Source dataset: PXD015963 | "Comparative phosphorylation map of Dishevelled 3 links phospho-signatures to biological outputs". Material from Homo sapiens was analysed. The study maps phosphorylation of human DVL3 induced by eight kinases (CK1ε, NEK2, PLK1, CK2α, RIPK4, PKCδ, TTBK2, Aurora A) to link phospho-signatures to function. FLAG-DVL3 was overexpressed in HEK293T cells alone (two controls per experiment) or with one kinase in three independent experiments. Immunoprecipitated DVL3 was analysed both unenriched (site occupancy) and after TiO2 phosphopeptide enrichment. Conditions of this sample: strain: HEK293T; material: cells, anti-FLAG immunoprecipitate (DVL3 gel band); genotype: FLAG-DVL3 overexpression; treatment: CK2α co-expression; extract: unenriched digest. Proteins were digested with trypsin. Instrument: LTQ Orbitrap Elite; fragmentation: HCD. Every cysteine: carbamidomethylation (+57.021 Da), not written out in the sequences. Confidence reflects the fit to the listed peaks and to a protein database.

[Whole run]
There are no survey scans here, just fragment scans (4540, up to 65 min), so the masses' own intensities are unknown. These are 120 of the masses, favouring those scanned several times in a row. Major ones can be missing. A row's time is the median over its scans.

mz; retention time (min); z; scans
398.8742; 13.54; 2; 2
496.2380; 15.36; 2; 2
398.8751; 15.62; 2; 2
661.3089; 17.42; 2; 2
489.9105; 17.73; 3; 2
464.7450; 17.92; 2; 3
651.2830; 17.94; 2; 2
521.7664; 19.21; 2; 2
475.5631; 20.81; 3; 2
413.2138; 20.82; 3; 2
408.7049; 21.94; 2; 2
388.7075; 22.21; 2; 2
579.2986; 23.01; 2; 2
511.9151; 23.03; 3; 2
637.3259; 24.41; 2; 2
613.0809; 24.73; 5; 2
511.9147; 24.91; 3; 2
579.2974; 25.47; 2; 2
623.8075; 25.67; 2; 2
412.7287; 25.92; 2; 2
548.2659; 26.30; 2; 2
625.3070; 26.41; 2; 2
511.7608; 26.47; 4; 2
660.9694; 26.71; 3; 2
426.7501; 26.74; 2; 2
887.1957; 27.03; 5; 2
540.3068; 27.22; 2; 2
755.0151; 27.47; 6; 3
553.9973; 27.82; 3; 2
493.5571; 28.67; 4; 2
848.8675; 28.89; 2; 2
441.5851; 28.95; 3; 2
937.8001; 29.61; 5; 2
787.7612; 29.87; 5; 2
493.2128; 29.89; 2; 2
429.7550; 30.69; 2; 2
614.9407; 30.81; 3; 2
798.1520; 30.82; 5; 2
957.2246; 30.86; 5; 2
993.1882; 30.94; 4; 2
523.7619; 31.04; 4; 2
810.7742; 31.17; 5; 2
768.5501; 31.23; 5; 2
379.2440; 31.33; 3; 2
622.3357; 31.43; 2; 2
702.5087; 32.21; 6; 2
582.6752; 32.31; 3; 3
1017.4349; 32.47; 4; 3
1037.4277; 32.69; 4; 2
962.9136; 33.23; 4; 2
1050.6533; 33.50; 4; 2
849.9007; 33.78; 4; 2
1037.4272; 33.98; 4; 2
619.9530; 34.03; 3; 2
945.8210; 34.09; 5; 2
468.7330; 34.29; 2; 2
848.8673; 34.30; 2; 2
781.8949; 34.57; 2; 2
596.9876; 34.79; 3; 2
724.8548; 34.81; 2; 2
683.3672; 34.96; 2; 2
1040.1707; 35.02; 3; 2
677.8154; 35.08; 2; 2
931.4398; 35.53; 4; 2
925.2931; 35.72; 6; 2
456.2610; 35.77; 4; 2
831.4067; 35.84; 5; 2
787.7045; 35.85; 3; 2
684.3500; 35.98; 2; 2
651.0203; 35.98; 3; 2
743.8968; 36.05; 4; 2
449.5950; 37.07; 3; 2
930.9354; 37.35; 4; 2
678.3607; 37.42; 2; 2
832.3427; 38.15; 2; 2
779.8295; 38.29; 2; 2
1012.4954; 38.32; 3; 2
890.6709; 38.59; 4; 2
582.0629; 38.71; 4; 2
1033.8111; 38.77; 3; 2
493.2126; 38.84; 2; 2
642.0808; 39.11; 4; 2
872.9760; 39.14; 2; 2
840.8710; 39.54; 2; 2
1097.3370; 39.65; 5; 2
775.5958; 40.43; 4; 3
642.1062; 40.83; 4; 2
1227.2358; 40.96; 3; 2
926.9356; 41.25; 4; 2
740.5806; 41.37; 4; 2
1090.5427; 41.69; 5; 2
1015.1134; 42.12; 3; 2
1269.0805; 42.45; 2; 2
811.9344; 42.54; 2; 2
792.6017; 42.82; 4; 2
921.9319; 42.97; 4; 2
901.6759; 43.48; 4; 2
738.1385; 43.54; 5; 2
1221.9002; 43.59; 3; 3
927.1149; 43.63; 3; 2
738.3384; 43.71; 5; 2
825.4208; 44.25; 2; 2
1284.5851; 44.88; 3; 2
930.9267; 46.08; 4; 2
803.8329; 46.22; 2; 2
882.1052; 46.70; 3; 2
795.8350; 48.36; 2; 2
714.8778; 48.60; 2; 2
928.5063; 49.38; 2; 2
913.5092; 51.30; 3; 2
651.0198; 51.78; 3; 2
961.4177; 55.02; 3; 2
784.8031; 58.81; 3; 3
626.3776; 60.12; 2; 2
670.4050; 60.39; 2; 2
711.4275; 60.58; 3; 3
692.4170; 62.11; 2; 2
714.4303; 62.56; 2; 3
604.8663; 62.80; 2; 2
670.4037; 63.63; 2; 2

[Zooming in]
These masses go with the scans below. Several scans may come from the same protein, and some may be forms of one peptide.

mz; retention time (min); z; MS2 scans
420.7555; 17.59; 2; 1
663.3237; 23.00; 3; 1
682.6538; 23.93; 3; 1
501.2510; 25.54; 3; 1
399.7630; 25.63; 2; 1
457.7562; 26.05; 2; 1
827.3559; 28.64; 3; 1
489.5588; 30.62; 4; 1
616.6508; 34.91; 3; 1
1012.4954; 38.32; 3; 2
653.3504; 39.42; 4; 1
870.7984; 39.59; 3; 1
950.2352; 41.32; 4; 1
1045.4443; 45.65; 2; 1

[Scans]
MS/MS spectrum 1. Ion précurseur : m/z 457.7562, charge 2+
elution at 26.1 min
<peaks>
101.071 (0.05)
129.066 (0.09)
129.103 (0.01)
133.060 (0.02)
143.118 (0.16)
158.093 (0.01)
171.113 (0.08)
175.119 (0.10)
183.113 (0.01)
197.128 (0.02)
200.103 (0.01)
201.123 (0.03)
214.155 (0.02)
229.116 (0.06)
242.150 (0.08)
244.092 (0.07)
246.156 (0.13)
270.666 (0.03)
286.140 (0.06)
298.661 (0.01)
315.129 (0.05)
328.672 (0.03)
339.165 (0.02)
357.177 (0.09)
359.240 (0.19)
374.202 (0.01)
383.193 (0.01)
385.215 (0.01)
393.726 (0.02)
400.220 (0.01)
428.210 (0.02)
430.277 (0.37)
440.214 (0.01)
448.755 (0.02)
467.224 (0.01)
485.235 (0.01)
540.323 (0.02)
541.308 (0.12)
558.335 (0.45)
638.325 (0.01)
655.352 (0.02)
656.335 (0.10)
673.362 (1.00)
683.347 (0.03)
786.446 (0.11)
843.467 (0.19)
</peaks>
Fragment annotation: 175.119 y1, 246.156 y2, 430.277 y4, 558.335 y5, 673.362 y6, 242.150 b2, 357.177 b3, 485.235 b4, 158.093 y1-NH3, 541.308 y5-NH3, 655.352 y6-H2O, 656.335 y6-NH3, 328.672 y6-NH3²⁺, 339.165 b3-H2O, 467.224 b4-H2O, 214.155 a2, 448.755 parent-H2O²⁺, 244.092 internal-QD, 428.210 internal-DQLA, 101.071 imm. Q
Top hit: LQDQLAAR (0.55); or QLDQLAAR (0.35)
The order of two neighbouring residues is in doubt.

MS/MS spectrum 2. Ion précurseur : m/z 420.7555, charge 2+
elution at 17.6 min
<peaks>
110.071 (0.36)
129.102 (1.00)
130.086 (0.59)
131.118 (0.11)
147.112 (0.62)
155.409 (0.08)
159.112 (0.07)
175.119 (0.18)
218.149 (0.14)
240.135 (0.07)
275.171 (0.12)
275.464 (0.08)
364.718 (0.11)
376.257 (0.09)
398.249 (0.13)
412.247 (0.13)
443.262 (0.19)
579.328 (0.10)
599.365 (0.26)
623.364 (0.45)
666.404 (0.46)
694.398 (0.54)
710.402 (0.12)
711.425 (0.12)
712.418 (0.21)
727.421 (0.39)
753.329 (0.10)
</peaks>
Fragment annotation: 147.112 y1, 218.149 y2, 275.171 y3, 443.262 y5, 599.365 y6, 727.421 y7, 398.249 b3, 623.364 b6, 694.398 b7, 129.102 y1-H2O, 130.086 y1-NH3, 710.402 y7-NH3, 666.404 a7, 412.247 parent-NH3²⁺
Top hit: LQRPAGAK (0.99)

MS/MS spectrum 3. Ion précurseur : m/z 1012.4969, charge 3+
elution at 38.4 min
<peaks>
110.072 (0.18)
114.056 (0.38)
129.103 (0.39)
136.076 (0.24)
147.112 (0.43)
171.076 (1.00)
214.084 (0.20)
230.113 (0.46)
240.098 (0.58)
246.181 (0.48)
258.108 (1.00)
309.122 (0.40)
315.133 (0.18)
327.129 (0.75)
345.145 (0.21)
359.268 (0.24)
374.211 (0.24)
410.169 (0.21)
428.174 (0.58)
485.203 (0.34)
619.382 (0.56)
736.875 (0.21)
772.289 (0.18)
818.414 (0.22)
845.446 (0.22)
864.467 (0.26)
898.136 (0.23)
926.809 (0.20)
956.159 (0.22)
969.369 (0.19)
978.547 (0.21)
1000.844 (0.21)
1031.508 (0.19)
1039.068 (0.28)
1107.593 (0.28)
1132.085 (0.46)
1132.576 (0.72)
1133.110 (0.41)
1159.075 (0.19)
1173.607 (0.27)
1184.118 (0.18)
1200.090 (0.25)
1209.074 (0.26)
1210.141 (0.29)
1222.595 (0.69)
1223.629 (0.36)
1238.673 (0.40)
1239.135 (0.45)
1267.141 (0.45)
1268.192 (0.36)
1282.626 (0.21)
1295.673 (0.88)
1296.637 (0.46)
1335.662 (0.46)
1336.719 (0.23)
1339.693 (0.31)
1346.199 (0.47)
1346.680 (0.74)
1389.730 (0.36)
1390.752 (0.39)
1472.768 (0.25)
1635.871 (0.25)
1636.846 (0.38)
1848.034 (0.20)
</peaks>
Fragment annotation: 147.112 y1, 246.181 y2, 359.268 y3, 619.382 y5, 1222.595 y10, 1335.662 y11, 736.875 y12²⁺, 818.414 y13²⁺, 1039.068 y17²⁺, 1132.085 y19²⁺, 1210.141 y21²⁺, 1267.141 y23²⁺, 1295.673 y24²⁺, 1346.199 y25²⁺, 1389.730 y26²⁺, 926.809 y26³⁺, 114.056 b1, 171.076 b2, 258.108 b3, 345.145 b4, 1209.074 b24²⁺, 129.103 y1-H2O, 240.098 b3-H2O, 327.129 b4-H2O, 428.174 b5-H2O, 485.203 b6-H2O, 230.113 a3, 374.211 internal-PYL, 110.072 imm. H, 136.076 imm. Y
Top hit: (+42.01)-AGSSTGGGGVGETKVIYHLDEEETPYLVK (0.99)

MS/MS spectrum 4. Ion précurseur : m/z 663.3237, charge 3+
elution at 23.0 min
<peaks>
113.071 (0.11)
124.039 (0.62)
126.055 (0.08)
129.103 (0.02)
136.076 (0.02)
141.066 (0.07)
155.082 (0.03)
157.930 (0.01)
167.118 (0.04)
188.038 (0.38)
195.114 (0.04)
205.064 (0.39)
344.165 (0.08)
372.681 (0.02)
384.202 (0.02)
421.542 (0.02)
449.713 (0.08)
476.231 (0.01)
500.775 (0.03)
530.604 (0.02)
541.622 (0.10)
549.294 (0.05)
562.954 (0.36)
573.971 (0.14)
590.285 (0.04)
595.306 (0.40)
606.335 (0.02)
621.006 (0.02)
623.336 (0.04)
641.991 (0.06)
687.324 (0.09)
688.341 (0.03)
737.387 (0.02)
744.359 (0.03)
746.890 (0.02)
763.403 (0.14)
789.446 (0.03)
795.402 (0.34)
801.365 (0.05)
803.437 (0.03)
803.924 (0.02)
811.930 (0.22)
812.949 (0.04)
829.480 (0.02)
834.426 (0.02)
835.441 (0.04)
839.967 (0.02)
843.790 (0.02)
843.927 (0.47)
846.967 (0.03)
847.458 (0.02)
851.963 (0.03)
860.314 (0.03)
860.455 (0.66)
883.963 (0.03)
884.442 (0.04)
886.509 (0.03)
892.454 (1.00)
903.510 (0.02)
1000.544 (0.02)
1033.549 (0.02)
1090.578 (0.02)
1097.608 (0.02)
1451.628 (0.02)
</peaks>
Fragment annotation: 476.231 y4, 687.324 y7, 344.165 y7²⁺, 372.681 y8²⁺, 801.365 y9, 449.713 y10²⁺, 795.402 y18²⁺, 843.927 y19²⁺, 562.954 y19³⁺, 892.454 y20²⁺, 595.306 y20³⁺, 205.064 b2, 834.426 y10-CH4SO, 763.403 y18-CH4SO²⁺, 811.930 y19-CH4SO²⁺, 860.455 y20-CH4SO²⁺, 141.066 b2-CH4SO, 641.991 parent-CH4SO³⁺
Top hit: GM(+15.99)PPPLRGGPGGPGGPGGPM(+15.99)GR (0.90)

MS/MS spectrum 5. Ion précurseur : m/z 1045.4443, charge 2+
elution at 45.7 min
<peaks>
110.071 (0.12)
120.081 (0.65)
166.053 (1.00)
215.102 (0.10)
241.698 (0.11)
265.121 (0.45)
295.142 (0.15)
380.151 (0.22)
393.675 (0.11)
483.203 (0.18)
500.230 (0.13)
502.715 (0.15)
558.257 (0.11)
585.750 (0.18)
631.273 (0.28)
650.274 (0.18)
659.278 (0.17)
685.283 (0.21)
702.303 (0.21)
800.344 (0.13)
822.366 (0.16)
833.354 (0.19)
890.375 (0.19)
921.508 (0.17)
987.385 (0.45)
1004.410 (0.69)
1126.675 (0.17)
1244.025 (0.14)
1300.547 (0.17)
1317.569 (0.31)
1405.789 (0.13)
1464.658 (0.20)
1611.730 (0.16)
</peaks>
Fragment annotation: 166.053 y1, 265.121 y2, 380.151 y3, 500.230 b4, 631.273 b5, 702.303 b6, 833.354 b7, 890.375 b8, 1004.410 b9, 502.715 b9²⁺, 1317.569 b12, 659.278 b12²⁺, 483.203 b4-NH3, 685.283 b6-NH3, 987.385 b9-NH3, 585.750 b11-H2O²⁺, 1300.547 b12-NH3, 650.274 b12-H2O²⁺, 215.102 internal-VD, 110.071 imm. H, 120.081 imm. F
Top hit: QSFHMAMGNPSEFFVDVM(+15.99) (0.99)

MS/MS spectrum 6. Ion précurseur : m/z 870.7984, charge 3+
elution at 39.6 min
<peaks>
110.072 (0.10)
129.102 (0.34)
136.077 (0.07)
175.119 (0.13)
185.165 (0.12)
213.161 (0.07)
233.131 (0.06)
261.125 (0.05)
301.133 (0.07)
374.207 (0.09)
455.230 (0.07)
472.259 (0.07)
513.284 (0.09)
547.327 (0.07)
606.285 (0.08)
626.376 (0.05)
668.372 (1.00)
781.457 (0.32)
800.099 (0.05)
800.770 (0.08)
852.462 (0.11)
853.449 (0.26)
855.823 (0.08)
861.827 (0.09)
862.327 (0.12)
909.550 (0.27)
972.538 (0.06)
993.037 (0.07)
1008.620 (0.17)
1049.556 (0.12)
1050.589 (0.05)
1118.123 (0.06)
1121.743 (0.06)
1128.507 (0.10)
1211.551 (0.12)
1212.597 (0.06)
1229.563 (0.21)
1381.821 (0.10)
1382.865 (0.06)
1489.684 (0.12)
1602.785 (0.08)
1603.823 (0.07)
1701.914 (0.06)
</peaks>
Fragment annotation: 175.119 y1, 668.372 y6, 781.457 y7, 909.550 y8, 1008.620 y9, 1381.821 y12, 1049.556 y18²⁺, 213.161 b2, 513.284 b4, 1128.507 b9, 1229.563 b10, 1489.684 b12, 1602.785 b13, 455.230 y4-NH3, 1211.551 b10-H2O, 606.285 b10-H2O²⁺, 185.165 a2, 233.131 internal-PY-CO, 261.125 internal-PY, 374.207 internal-PYL, 110.072 imm. H, 136.077 imm. Y
Top hit: VIYHLDEEETPYLVKIPVPAER (0.99)

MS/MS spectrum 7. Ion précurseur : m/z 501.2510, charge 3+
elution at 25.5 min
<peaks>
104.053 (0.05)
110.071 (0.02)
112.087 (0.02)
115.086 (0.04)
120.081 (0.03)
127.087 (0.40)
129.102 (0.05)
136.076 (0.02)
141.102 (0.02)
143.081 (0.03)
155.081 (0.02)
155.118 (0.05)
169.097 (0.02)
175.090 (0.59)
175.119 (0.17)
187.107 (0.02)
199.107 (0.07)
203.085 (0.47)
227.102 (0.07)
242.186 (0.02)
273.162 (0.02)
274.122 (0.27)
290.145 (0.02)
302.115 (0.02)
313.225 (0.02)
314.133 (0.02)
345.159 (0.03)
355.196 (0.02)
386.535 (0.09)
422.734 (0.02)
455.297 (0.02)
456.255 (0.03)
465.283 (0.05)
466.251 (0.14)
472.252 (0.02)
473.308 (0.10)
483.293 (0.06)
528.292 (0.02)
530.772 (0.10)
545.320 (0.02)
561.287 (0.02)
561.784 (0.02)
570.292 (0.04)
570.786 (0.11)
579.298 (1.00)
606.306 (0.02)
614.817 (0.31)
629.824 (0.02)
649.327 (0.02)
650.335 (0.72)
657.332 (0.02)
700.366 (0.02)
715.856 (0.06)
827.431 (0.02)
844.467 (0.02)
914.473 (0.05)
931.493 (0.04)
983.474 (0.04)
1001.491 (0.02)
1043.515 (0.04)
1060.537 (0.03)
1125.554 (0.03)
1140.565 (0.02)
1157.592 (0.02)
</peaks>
Fragment annotation: 175.119 y1, 290.145 y2, 545.320 y4, 273.162 y4²⁺, 844.467 y7, 422.734 y7²⁺, 931.493 y8, 466.251 y8²⁺, 1060.537 y9, 530.772 y9²⁺, 1157.592 y10, 579.298 y10²⁺, 614.817 y11²⁺, 650.335 y12²⁺, 715.856 y13²⁺, 203.085 b2, 274.122 b3, 345.159 b4, 528.292 y4-NH3, 657.332 y5-NH3, 827.431 y7-NH3, 914.473 y8-NH3, 1043.515 y9-NH3, 1140.565 y10-NH3, 570.292 y10-H2O²⁺, 570.786 y10-NH3²⁺, 606.306 y11-NH3²⁺, 175.090 a2, 115.086 internal-AA-CO, 141.102 internal-AP-CO, 143.081 internal-AA, 169.097 internal-AP, 199.107 internal-PE-CO, 227.102 internal-PE, 314.133 internal-PES, 104.053 imm. M, 112.087 imm. R-NH3
Top hit: AMAAPESGLEVRDR (0.99)

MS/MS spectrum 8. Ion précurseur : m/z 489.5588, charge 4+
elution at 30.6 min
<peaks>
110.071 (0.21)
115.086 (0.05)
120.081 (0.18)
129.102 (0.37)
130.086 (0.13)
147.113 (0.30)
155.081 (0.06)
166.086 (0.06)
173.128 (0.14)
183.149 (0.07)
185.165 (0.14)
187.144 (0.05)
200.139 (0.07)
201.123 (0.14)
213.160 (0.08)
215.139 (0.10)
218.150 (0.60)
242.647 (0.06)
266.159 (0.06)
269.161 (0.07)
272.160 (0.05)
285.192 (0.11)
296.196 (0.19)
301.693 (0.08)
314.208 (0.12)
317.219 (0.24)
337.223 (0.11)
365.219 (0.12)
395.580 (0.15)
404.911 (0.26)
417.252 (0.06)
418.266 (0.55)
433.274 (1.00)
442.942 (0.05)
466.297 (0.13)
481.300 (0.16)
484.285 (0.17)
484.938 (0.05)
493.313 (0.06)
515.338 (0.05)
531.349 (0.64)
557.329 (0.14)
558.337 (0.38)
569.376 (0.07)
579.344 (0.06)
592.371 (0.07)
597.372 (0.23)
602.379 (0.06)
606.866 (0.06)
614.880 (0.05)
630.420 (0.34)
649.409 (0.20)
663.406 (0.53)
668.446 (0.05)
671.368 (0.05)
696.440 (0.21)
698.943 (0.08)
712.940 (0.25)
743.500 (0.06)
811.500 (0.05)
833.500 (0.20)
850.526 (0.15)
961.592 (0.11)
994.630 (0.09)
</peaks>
Fragment annotation: 147.113 y1, 218.150 y2, 317.219 y3, 418.266 y4, 531.349 y5, 630.420 y6, 743.500 y7, 994.630 y10, 213.160 b2, 484.285 b4, 242.647 b4²⁺, 597.372 b5, 696.440 b6, 833.500 b7, 417.252 b7²⁺, 961.592 b8, 481.300 b8²⁺, 558.337 b10²⁺, 606.866 b11²⁺, 404.911 b11³⁺, 663.406 b12²⁺, 712.940 b13²⁺, 129.102 y1-H2O, 130.086 y1-NH3, 200.139 y2-H2O, 201.123 y2-NH3, 811.500 b15-NH3²⁺, 185.165 a2, 569.376 a5, 668.446 a6, 155.081 internal-PG, 187.144 internal-LT-CO, 215.139 internal-LT, 266.159 internal-HK, 272.160 internal-TVA, 296.196 internal-VLT-H2O, 314.208 internal-VLT, 365.219 internal-PGPI, 110.071 imm. H
Top hit: VLRDIVHKPGPIVLTVAK (0.99)

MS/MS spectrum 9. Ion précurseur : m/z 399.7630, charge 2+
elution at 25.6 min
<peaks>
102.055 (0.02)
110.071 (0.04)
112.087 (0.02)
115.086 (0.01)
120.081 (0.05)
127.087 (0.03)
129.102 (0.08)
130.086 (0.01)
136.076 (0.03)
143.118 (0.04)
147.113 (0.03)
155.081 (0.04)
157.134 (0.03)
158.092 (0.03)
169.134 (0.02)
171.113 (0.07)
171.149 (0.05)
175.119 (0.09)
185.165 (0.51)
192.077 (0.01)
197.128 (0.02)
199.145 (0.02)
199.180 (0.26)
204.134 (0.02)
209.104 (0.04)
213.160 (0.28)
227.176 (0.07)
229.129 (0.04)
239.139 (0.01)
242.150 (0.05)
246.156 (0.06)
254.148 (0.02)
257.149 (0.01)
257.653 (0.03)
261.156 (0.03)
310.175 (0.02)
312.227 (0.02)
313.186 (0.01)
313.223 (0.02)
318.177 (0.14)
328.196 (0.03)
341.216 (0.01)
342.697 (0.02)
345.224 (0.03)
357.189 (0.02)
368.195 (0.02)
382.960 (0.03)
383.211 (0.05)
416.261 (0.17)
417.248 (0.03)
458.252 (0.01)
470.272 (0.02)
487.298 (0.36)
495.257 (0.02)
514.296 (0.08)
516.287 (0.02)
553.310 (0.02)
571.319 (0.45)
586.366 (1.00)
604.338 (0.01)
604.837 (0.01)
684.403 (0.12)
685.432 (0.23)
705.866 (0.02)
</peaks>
Fragment annotation: 175.119 y1, 246.156 y2, 345.224 y3, 416.261 y4, 487.298 y5, 586.366 y6, 685.432 y7, 213.160 b2, 312.227 b3, 158.092 y1-NH3, 229.129 y2-NH3, 328.196 y3-NH3, 470.272 y5-NH3, 185.165 a2, 143.118 internal-VA-CO, 171.113 internal-VA, 171.149 internal-VV-CO, 199.145 internal-VV, 242.150 internal-VAA, 313.186 internal-AAVA, 341.216 internal-VVAA, 112.087 imm. R-NH3
Top hit: IVVAAVAR (0.99)

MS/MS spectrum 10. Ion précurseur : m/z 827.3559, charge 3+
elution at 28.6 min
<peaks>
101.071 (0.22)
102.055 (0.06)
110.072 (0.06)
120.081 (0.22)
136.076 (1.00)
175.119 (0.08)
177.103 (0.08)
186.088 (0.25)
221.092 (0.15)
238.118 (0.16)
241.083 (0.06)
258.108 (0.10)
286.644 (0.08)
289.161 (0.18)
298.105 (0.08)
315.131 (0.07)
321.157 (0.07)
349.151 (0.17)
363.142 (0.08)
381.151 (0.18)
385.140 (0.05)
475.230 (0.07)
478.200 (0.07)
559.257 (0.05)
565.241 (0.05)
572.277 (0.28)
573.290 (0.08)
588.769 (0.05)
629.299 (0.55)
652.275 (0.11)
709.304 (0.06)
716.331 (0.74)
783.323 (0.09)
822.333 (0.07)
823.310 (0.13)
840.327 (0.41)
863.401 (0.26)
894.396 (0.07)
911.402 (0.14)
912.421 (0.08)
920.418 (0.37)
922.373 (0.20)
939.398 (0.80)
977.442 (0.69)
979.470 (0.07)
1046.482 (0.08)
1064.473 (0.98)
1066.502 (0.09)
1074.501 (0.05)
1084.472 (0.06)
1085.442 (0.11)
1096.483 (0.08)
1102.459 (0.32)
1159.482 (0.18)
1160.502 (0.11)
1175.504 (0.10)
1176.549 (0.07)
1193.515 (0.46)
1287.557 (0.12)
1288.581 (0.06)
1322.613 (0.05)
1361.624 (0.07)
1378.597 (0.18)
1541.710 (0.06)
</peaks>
Fragment annotation: 175.119 y1, 289.161 y2, 475.230 y4, 238.118 y4²⁺, 572.277 y5, 286.644 y5²⁺, 629.299 y6, 716.331 y7, 863.401 y8, 920.418 y9, 977.442 y10, 1064.473 y11, 1193.515 y12, 1378.597 y14, 381.151 b3, 478.200 b4, 565.241 b5, 652.275 b6, 840.327 b8, 939.398 b9, 1102.459 b10, 1159.482 b11, 1175.504 y12-H2O, 363.142 b3-H2O, 823.310 b8-NH3, 922.373 b9-NH3, 1085.442 b10-NH3, 101.071 a1, 911.402 a9, 186.088 internal-GQ, 221.092 internal-YG, 258.108 internal-QE, 315.131 internal-GQE, 349.151 internal-YGQ, 559.257 internal-PSSMGV, 102.055 imm. E, 110.072 imm. H, 120.081 imm. F, 136.076 imm. Y
Top hit: QDHPSSMGVYGQESGGFSGPGENR (0.99)

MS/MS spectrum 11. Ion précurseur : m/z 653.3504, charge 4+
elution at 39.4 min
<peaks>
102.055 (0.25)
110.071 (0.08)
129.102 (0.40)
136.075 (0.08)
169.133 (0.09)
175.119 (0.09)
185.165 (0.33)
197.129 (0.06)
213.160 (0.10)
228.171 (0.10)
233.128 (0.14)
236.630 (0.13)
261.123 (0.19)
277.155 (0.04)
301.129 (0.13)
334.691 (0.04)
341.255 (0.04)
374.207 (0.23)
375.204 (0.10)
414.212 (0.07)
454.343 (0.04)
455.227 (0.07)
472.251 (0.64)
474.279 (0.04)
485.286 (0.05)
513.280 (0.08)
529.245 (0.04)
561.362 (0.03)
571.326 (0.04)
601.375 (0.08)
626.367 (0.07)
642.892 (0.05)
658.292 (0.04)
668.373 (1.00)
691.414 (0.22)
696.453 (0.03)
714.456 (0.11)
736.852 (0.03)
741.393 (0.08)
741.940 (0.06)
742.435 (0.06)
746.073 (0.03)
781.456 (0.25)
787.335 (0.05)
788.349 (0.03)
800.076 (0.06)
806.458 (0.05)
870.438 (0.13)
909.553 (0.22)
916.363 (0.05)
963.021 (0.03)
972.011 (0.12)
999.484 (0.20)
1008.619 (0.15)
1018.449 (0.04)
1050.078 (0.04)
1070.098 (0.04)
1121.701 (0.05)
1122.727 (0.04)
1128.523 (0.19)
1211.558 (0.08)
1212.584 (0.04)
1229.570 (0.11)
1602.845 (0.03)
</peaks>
The same neutral mass as scan 6, at another charge and at about the same time. Shared peaks include that scan's b4, b9, b10, y1, y6, y7, y8 and y9.
Fragment annotation: 175.119 y1, 375.204 y3, 472.251 y4, 236.630 y4²⁺, 571.326 y5, 668.373 y6, 334.691 y6²⁺, 781.456 y7, 909.553 y8, 1008.619 y9, 1121.701 y10, 561.362 y10²⁺, 642.892 y11²⁺, 691.414 y12²⁺, 741.940 y13²⁺, 806.458 y14²⁺, 800.076 y20³⁺, 213.160 b2, 513.280 b4, 626.367 b5, 741.393 b6, 870.438 b7, 999.484 b8, 1128.523 b9, 1229.570 b10, 972.011 b16²⁺, 746.073 b19³⁺, 455.227 y4-NH3, 277.155 y5-H2O²⁺, 1211.558 b10-H2O, 963.021 b16-H2O²⁺, 185.165 a2, 485.286 a4, 169.133 internal-PV-CO, 197.129 internal-PV, 228.171 internal-VK, 233.128 internal-PY-CO, 261.123 internal-PY, 301.129 internal-YH, 341.255 internal-LVK, 374.207 internal-PYL, 414.212 internal-IYH, 529.245 internal-YHLD, 601.375 internal-PYLVK, 714.456 internal-PYLVKI, 102.055 imm. E, 110.071 imm. H, 136.075 imm. Y, 742.435 y13²⁺ iso1
Top hit: VIYHLDEEETPYLVKIPVPAER (0.99)

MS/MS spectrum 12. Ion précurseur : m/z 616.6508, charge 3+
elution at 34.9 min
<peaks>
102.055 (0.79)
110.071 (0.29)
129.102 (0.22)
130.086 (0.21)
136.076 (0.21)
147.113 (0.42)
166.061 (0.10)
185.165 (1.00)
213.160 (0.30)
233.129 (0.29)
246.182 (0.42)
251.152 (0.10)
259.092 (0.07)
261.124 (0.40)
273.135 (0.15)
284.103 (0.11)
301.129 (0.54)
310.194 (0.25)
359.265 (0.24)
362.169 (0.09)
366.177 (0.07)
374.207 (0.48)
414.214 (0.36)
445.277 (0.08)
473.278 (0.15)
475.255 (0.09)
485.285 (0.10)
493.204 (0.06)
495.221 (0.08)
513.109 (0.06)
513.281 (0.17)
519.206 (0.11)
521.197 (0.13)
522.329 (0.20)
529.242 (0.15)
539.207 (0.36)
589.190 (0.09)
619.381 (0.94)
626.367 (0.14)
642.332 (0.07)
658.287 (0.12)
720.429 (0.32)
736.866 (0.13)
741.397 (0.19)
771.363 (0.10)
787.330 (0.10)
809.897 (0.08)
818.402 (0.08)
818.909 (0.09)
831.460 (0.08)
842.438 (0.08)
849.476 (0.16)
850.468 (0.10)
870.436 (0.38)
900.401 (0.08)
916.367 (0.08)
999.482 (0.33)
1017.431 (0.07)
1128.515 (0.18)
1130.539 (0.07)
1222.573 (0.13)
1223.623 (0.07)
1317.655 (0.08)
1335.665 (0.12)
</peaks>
Relative to scan 11, the neutral mass is about 762.44 Da lighter. The peaks in common include scan 11's b2, b4, b5, b6, b7, b8 and b9. Moved by the same mass, divided by the ion's charge: scan 11's y8 to 147.113 (y1 here), y9 to 246.182 (y2 here), y10 to 359.265 (y3 here), y12²⁺ to 310.194 (y5²⁺ here).
Fragment annotation: 147.113 y1, 246.182 y2, 359.265 y3, 522.329 y4, 619.381 y5, 310.194 y5²⁺, 720.429 y6, 849.476 y7, 1335.665 y11, 736.866 y12²⁺, 818.402 y13²⁺, 213.160 b2, 513.281 b4, 626.367 b5, 741.397 b6, 870.436 b7, 999.482 b8, 1128.515 b9, 129.102 y1-H2O, 130.086 y1-NH3, 831.460 y7-H2O, 1317.655 y11-H2O, 185.165 a2, 485.285 a4, 842.438 a7, 233.129 internal-PY-CO, 251.152 internal-HL, 259.092 internal-EE, 261.124 internal-PY, 273.135 internal-YH-CO, 301.129 internal-YH, 362.169 internal-TPY, 366.177 internal-HLD, 374.207 internal-PYL, 414.214 internal-IYH, 473.278 internal-PYLV, 475.255 internal-TPYL, 495.221 internal-HLDE, 529.242 internal-YHLD, 102.055 imm. E, 110.071 imm. H, 136.076 imm. Y, 818.909 y13²⁺ iso1
Top hit: VIYHLDEEETPYLVK (0.99)

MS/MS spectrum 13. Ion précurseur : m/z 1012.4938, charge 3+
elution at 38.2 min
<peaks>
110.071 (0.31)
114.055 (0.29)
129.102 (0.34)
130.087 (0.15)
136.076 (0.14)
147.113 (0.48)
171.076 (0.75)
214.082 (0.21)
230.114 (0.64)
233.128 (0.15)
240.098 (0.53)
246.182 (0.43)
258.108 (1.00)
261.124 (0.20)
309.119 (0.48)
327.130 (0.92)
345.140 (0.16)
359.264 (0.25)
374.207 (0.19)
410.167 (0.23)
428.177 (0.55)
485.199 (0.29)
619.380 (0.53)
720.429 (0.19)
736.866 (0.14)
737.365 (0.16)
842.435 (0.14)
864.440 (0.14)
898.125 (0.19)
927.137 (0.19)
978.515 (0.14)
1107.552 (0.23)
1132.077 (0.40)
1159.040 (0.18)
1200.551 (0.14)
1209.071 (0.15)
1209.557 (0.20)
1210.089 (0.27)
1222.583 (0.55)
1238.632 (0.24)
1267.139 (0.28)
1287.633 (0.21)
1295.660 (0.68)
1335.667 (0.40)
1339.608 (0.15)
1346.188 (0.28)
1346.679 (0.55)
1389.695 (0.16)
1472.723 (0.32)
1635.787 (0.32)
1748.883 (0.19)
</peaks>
Same precursor as scan 3 and at about the same time. The peaks in common include scan 3's y5, y10, y11, y12²⁺, y19²⁺, y23²⁺, y24²⁺ and y25²⁺.
Fragment annotation: 147.113 y1, 246.182 y2, 359.264 y3, 619.380 y5, 720.429 y6, 978.515 y8, 1107.552 y9, 1222.583 y10, 1335.667 y11, 1472.723 y12, 736.866 y12²⁺, 1635.787 y13, 1748.883 y14, 1132.077 y19²⁺, 1238.632 y22²⁺, 1267.139 y23²⁺, 1295.660 y24²⁺, 1346.188 y25²⁺, 1389.695 y26²⁺, 114.055 b1, 171.076 b2, 258.108 b3, 345.140 b4, 129.102 y1-H2O, 130.087 y1-NH3, 240.098 b3-H2O, 327.130 b4-H2O, 428.177 b5-H2O, 485.199 b6-H2O, 1200.551 b24-NH3²⁺, 230.114 a3, 233.128 internal-PY-CO, 261.124 internal-PY, 374.207 internal-PYL, 110.071 imm. H, 136.076 imm. Y, 737.365 y12²⁺ iso1, 1346.679 y25²⁺ iso1
Top hit: (+42.01)-AGSSTGGGGVGETKVIYHLDEEETPYLVK (0.99)

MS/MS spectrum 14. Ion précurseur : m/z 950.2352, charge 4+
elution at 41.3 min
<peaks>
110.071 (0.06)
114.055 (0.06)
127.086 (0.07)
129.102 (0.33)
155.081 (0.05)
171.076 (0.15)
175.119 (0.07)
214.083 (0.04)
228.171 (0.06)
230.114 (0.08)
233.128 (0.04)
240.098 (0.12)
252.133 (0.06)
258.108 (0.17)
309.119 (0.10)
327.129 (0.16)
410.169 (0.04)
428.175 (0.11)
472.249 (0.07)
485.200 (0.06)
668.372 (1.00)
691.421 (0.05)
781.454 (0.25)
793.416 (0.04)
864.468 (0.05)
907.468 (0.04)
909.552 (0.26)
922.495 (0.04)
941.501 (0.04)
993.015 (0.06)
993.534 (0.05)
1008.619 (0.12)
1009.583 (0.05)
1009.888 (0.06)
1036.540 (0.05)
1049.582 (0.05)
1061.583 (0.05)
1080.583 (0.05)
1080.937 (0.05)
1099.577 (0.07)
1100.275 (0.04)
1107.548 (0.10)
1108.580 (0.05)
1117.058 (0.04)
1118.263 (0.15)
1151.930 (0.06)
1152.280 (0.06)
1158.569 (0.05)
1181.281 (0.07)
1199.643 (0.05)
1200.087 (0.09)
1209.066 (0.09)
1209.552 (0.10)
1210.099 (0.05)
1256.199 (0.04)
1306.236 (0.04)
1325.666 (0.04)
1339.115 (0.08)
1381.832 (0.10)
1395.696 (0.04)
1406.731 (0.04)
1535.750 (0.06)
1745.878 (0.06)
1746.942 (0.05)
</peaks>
Relative to scan 3, the neutral mass is about 762.44 Da heavier. Shared peaks include scan 3's b1, b2, b3 and b24²⁺. Moved by the same mass: scan 3's y1 to 909.552 (y8 here), y2 to 1008.619 (y9 here), y5 to 1381.832 (y12 here).
Fragment annotation: 175.119 y1, 472.249 y4, 668.372 y6, 781.454 y7, 909.552 y8, 1008.619 y9, 1381.832 y12, 691.421 y12²⁺, 993.015 y17²⁺, 1118.263 y31³⁺, 1151.930 y32³⁺, 114.055 b1, 171.076 b2, 258.108 b3, 1209.066 b24²⁺, 1339.115 b26²⁺, 240.098 b3-H2O, 327.129 b4-H2O, 428.175 b5-H2O, 485.200 b6-H2O, 230.114 a3, 228.171 internal-KV, 110.071 imm. H
Top hit: (+42.01)-AGSSTGGGGVGETKVIYHLDEEETPYLVKIPVPAER (0.90)

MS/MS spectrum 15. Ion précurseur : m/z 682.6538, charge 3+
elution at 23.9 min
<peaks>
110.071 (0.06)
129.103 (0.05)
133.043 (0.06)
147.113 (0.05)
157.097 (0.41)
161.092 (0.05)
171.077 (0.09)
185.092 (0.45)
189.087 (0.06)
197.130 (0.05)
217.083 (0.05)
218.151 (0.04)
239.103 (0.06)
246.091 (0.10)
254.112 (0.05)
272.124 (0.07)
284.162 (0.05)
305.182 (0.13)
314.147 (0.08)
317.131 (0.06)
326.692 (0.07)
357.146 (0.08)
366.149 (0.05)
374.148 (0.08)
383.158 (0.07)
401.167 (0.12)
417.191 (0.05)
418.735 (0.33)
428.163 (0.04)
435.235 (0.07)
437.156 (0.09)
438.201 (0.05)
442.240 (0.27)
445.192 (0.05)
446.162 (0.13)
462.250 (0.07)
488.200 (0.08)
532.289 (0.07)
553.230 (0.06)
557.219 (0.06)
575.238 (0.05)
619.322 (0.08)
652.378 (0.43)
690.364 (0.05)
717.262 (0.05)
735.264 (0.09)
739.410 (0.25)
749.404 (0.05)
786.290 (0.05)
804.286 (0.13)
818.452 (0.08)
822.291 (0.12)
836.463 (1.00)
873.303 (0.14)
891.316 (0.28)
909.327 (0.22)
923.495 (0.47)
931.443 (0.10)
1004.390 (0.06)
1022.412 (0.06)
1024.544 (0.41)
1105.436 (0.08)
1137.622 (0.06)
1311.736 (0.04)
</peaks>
Fragment annotation: 147.113 y1, 218.151 y2, 305.182 y3, 442.240 y4, 652.378 y6, 326.692 y6²⁺, 739.410 y7, 836.463 y8, 418.735 y8²⁺, 923.495 y9, 462.250 y9²⁺, 1024.544 y10, 1137.622 y11, 931.443 y18²⁺, 185.092 b2, 272.124 b3, 401.167 b4, 488.200 b5, 575.238 b6, 735.264 b7, 822.291 b8, 909.327 b9, 1022.412 b10, 129.103 y1-H2O, 818.452 y8-H2O, 254.112 b3-H2O, 383.158 b4-H2O, 557.219 b6-H2O, 804.286 b8-H2O, 891.316 b9-H2O, 1004.390 b10-H2O, 1105.436 b11-H2O, 157.097 a2, 161.092 internal-TS-CO, 171.077 internal-TS-H2O, 189.087 internal-TS, 217.083 internal-SE, 435.235 internal-SPIH, 532.289 internal-PSPIH, 619.322 internal-PSPIHS, 110.071 imm. H, 133.043 imm. C(cam)
Top hit: SPSESSCSSLTSPSPIHSAK (0.95)

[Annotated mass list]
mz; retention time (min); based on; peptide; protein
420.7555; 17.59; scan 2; LQRPAGAK; DVL2
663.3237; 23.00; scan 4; GM(+15.99)PPPLRGGPGGPGGPGGPM(+15.99)GR; EWSR1
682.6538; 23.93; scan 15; SPSESSCSSLTSPSPIHSAK; DIXDC1
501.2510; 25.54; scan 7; AMAAPESGLEVRDR; DVL2
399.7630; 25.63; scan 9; IVVAAVAR; TRMT1L
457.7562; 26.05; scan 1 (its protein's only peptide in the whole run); LQDQLAAR (uncertain); TNIP2, if the peptide is right (rests on one peptide)
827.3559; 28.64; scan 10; QDHPSSMGVYGQESGGFSGPGENR; EWSR1
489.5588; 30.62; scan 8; VLRDIVHKPGPIVLTVAK; DVL2
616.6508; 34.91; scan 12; VIYHLDEEETPYLVK; DVL2
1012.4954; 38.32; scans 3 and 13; (+42.01)-AGSSTGGGGVGETKVIYHLDEEETPYLVK; DVL2
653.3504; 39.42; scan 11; VIYHLDEEETPYLVKIPVPAER; DVL2
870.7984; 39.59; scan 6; VIYHLDEEETPYLVKIPVPAER; DVL2
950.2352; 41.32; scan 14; (+42.01)-AGSSTGGGGVGETKVIYHLDEEETPYLVKIPVPAER; DVL2
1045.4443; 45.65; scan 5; QSFHMAMGNPSEFFVDVM(+15.99); DVL2

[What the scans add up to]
- Scans 2, 3, 5, 6, 7, 8, 11, 12, 13 and 14: 8 peptides of Segment polarity protein dishevelled homolog DVL-2 (DVL2, O14641). These scans cover residues 2-37, 47-54, 336-353, 429-442 and 719-736 of its 736 residues.
- Scans 4 and 10: 2 peptides of RNA-binding protein EWS (EWSR1, Q01844). These scans cover residues 269-292 and 465-486 of its 656 residues.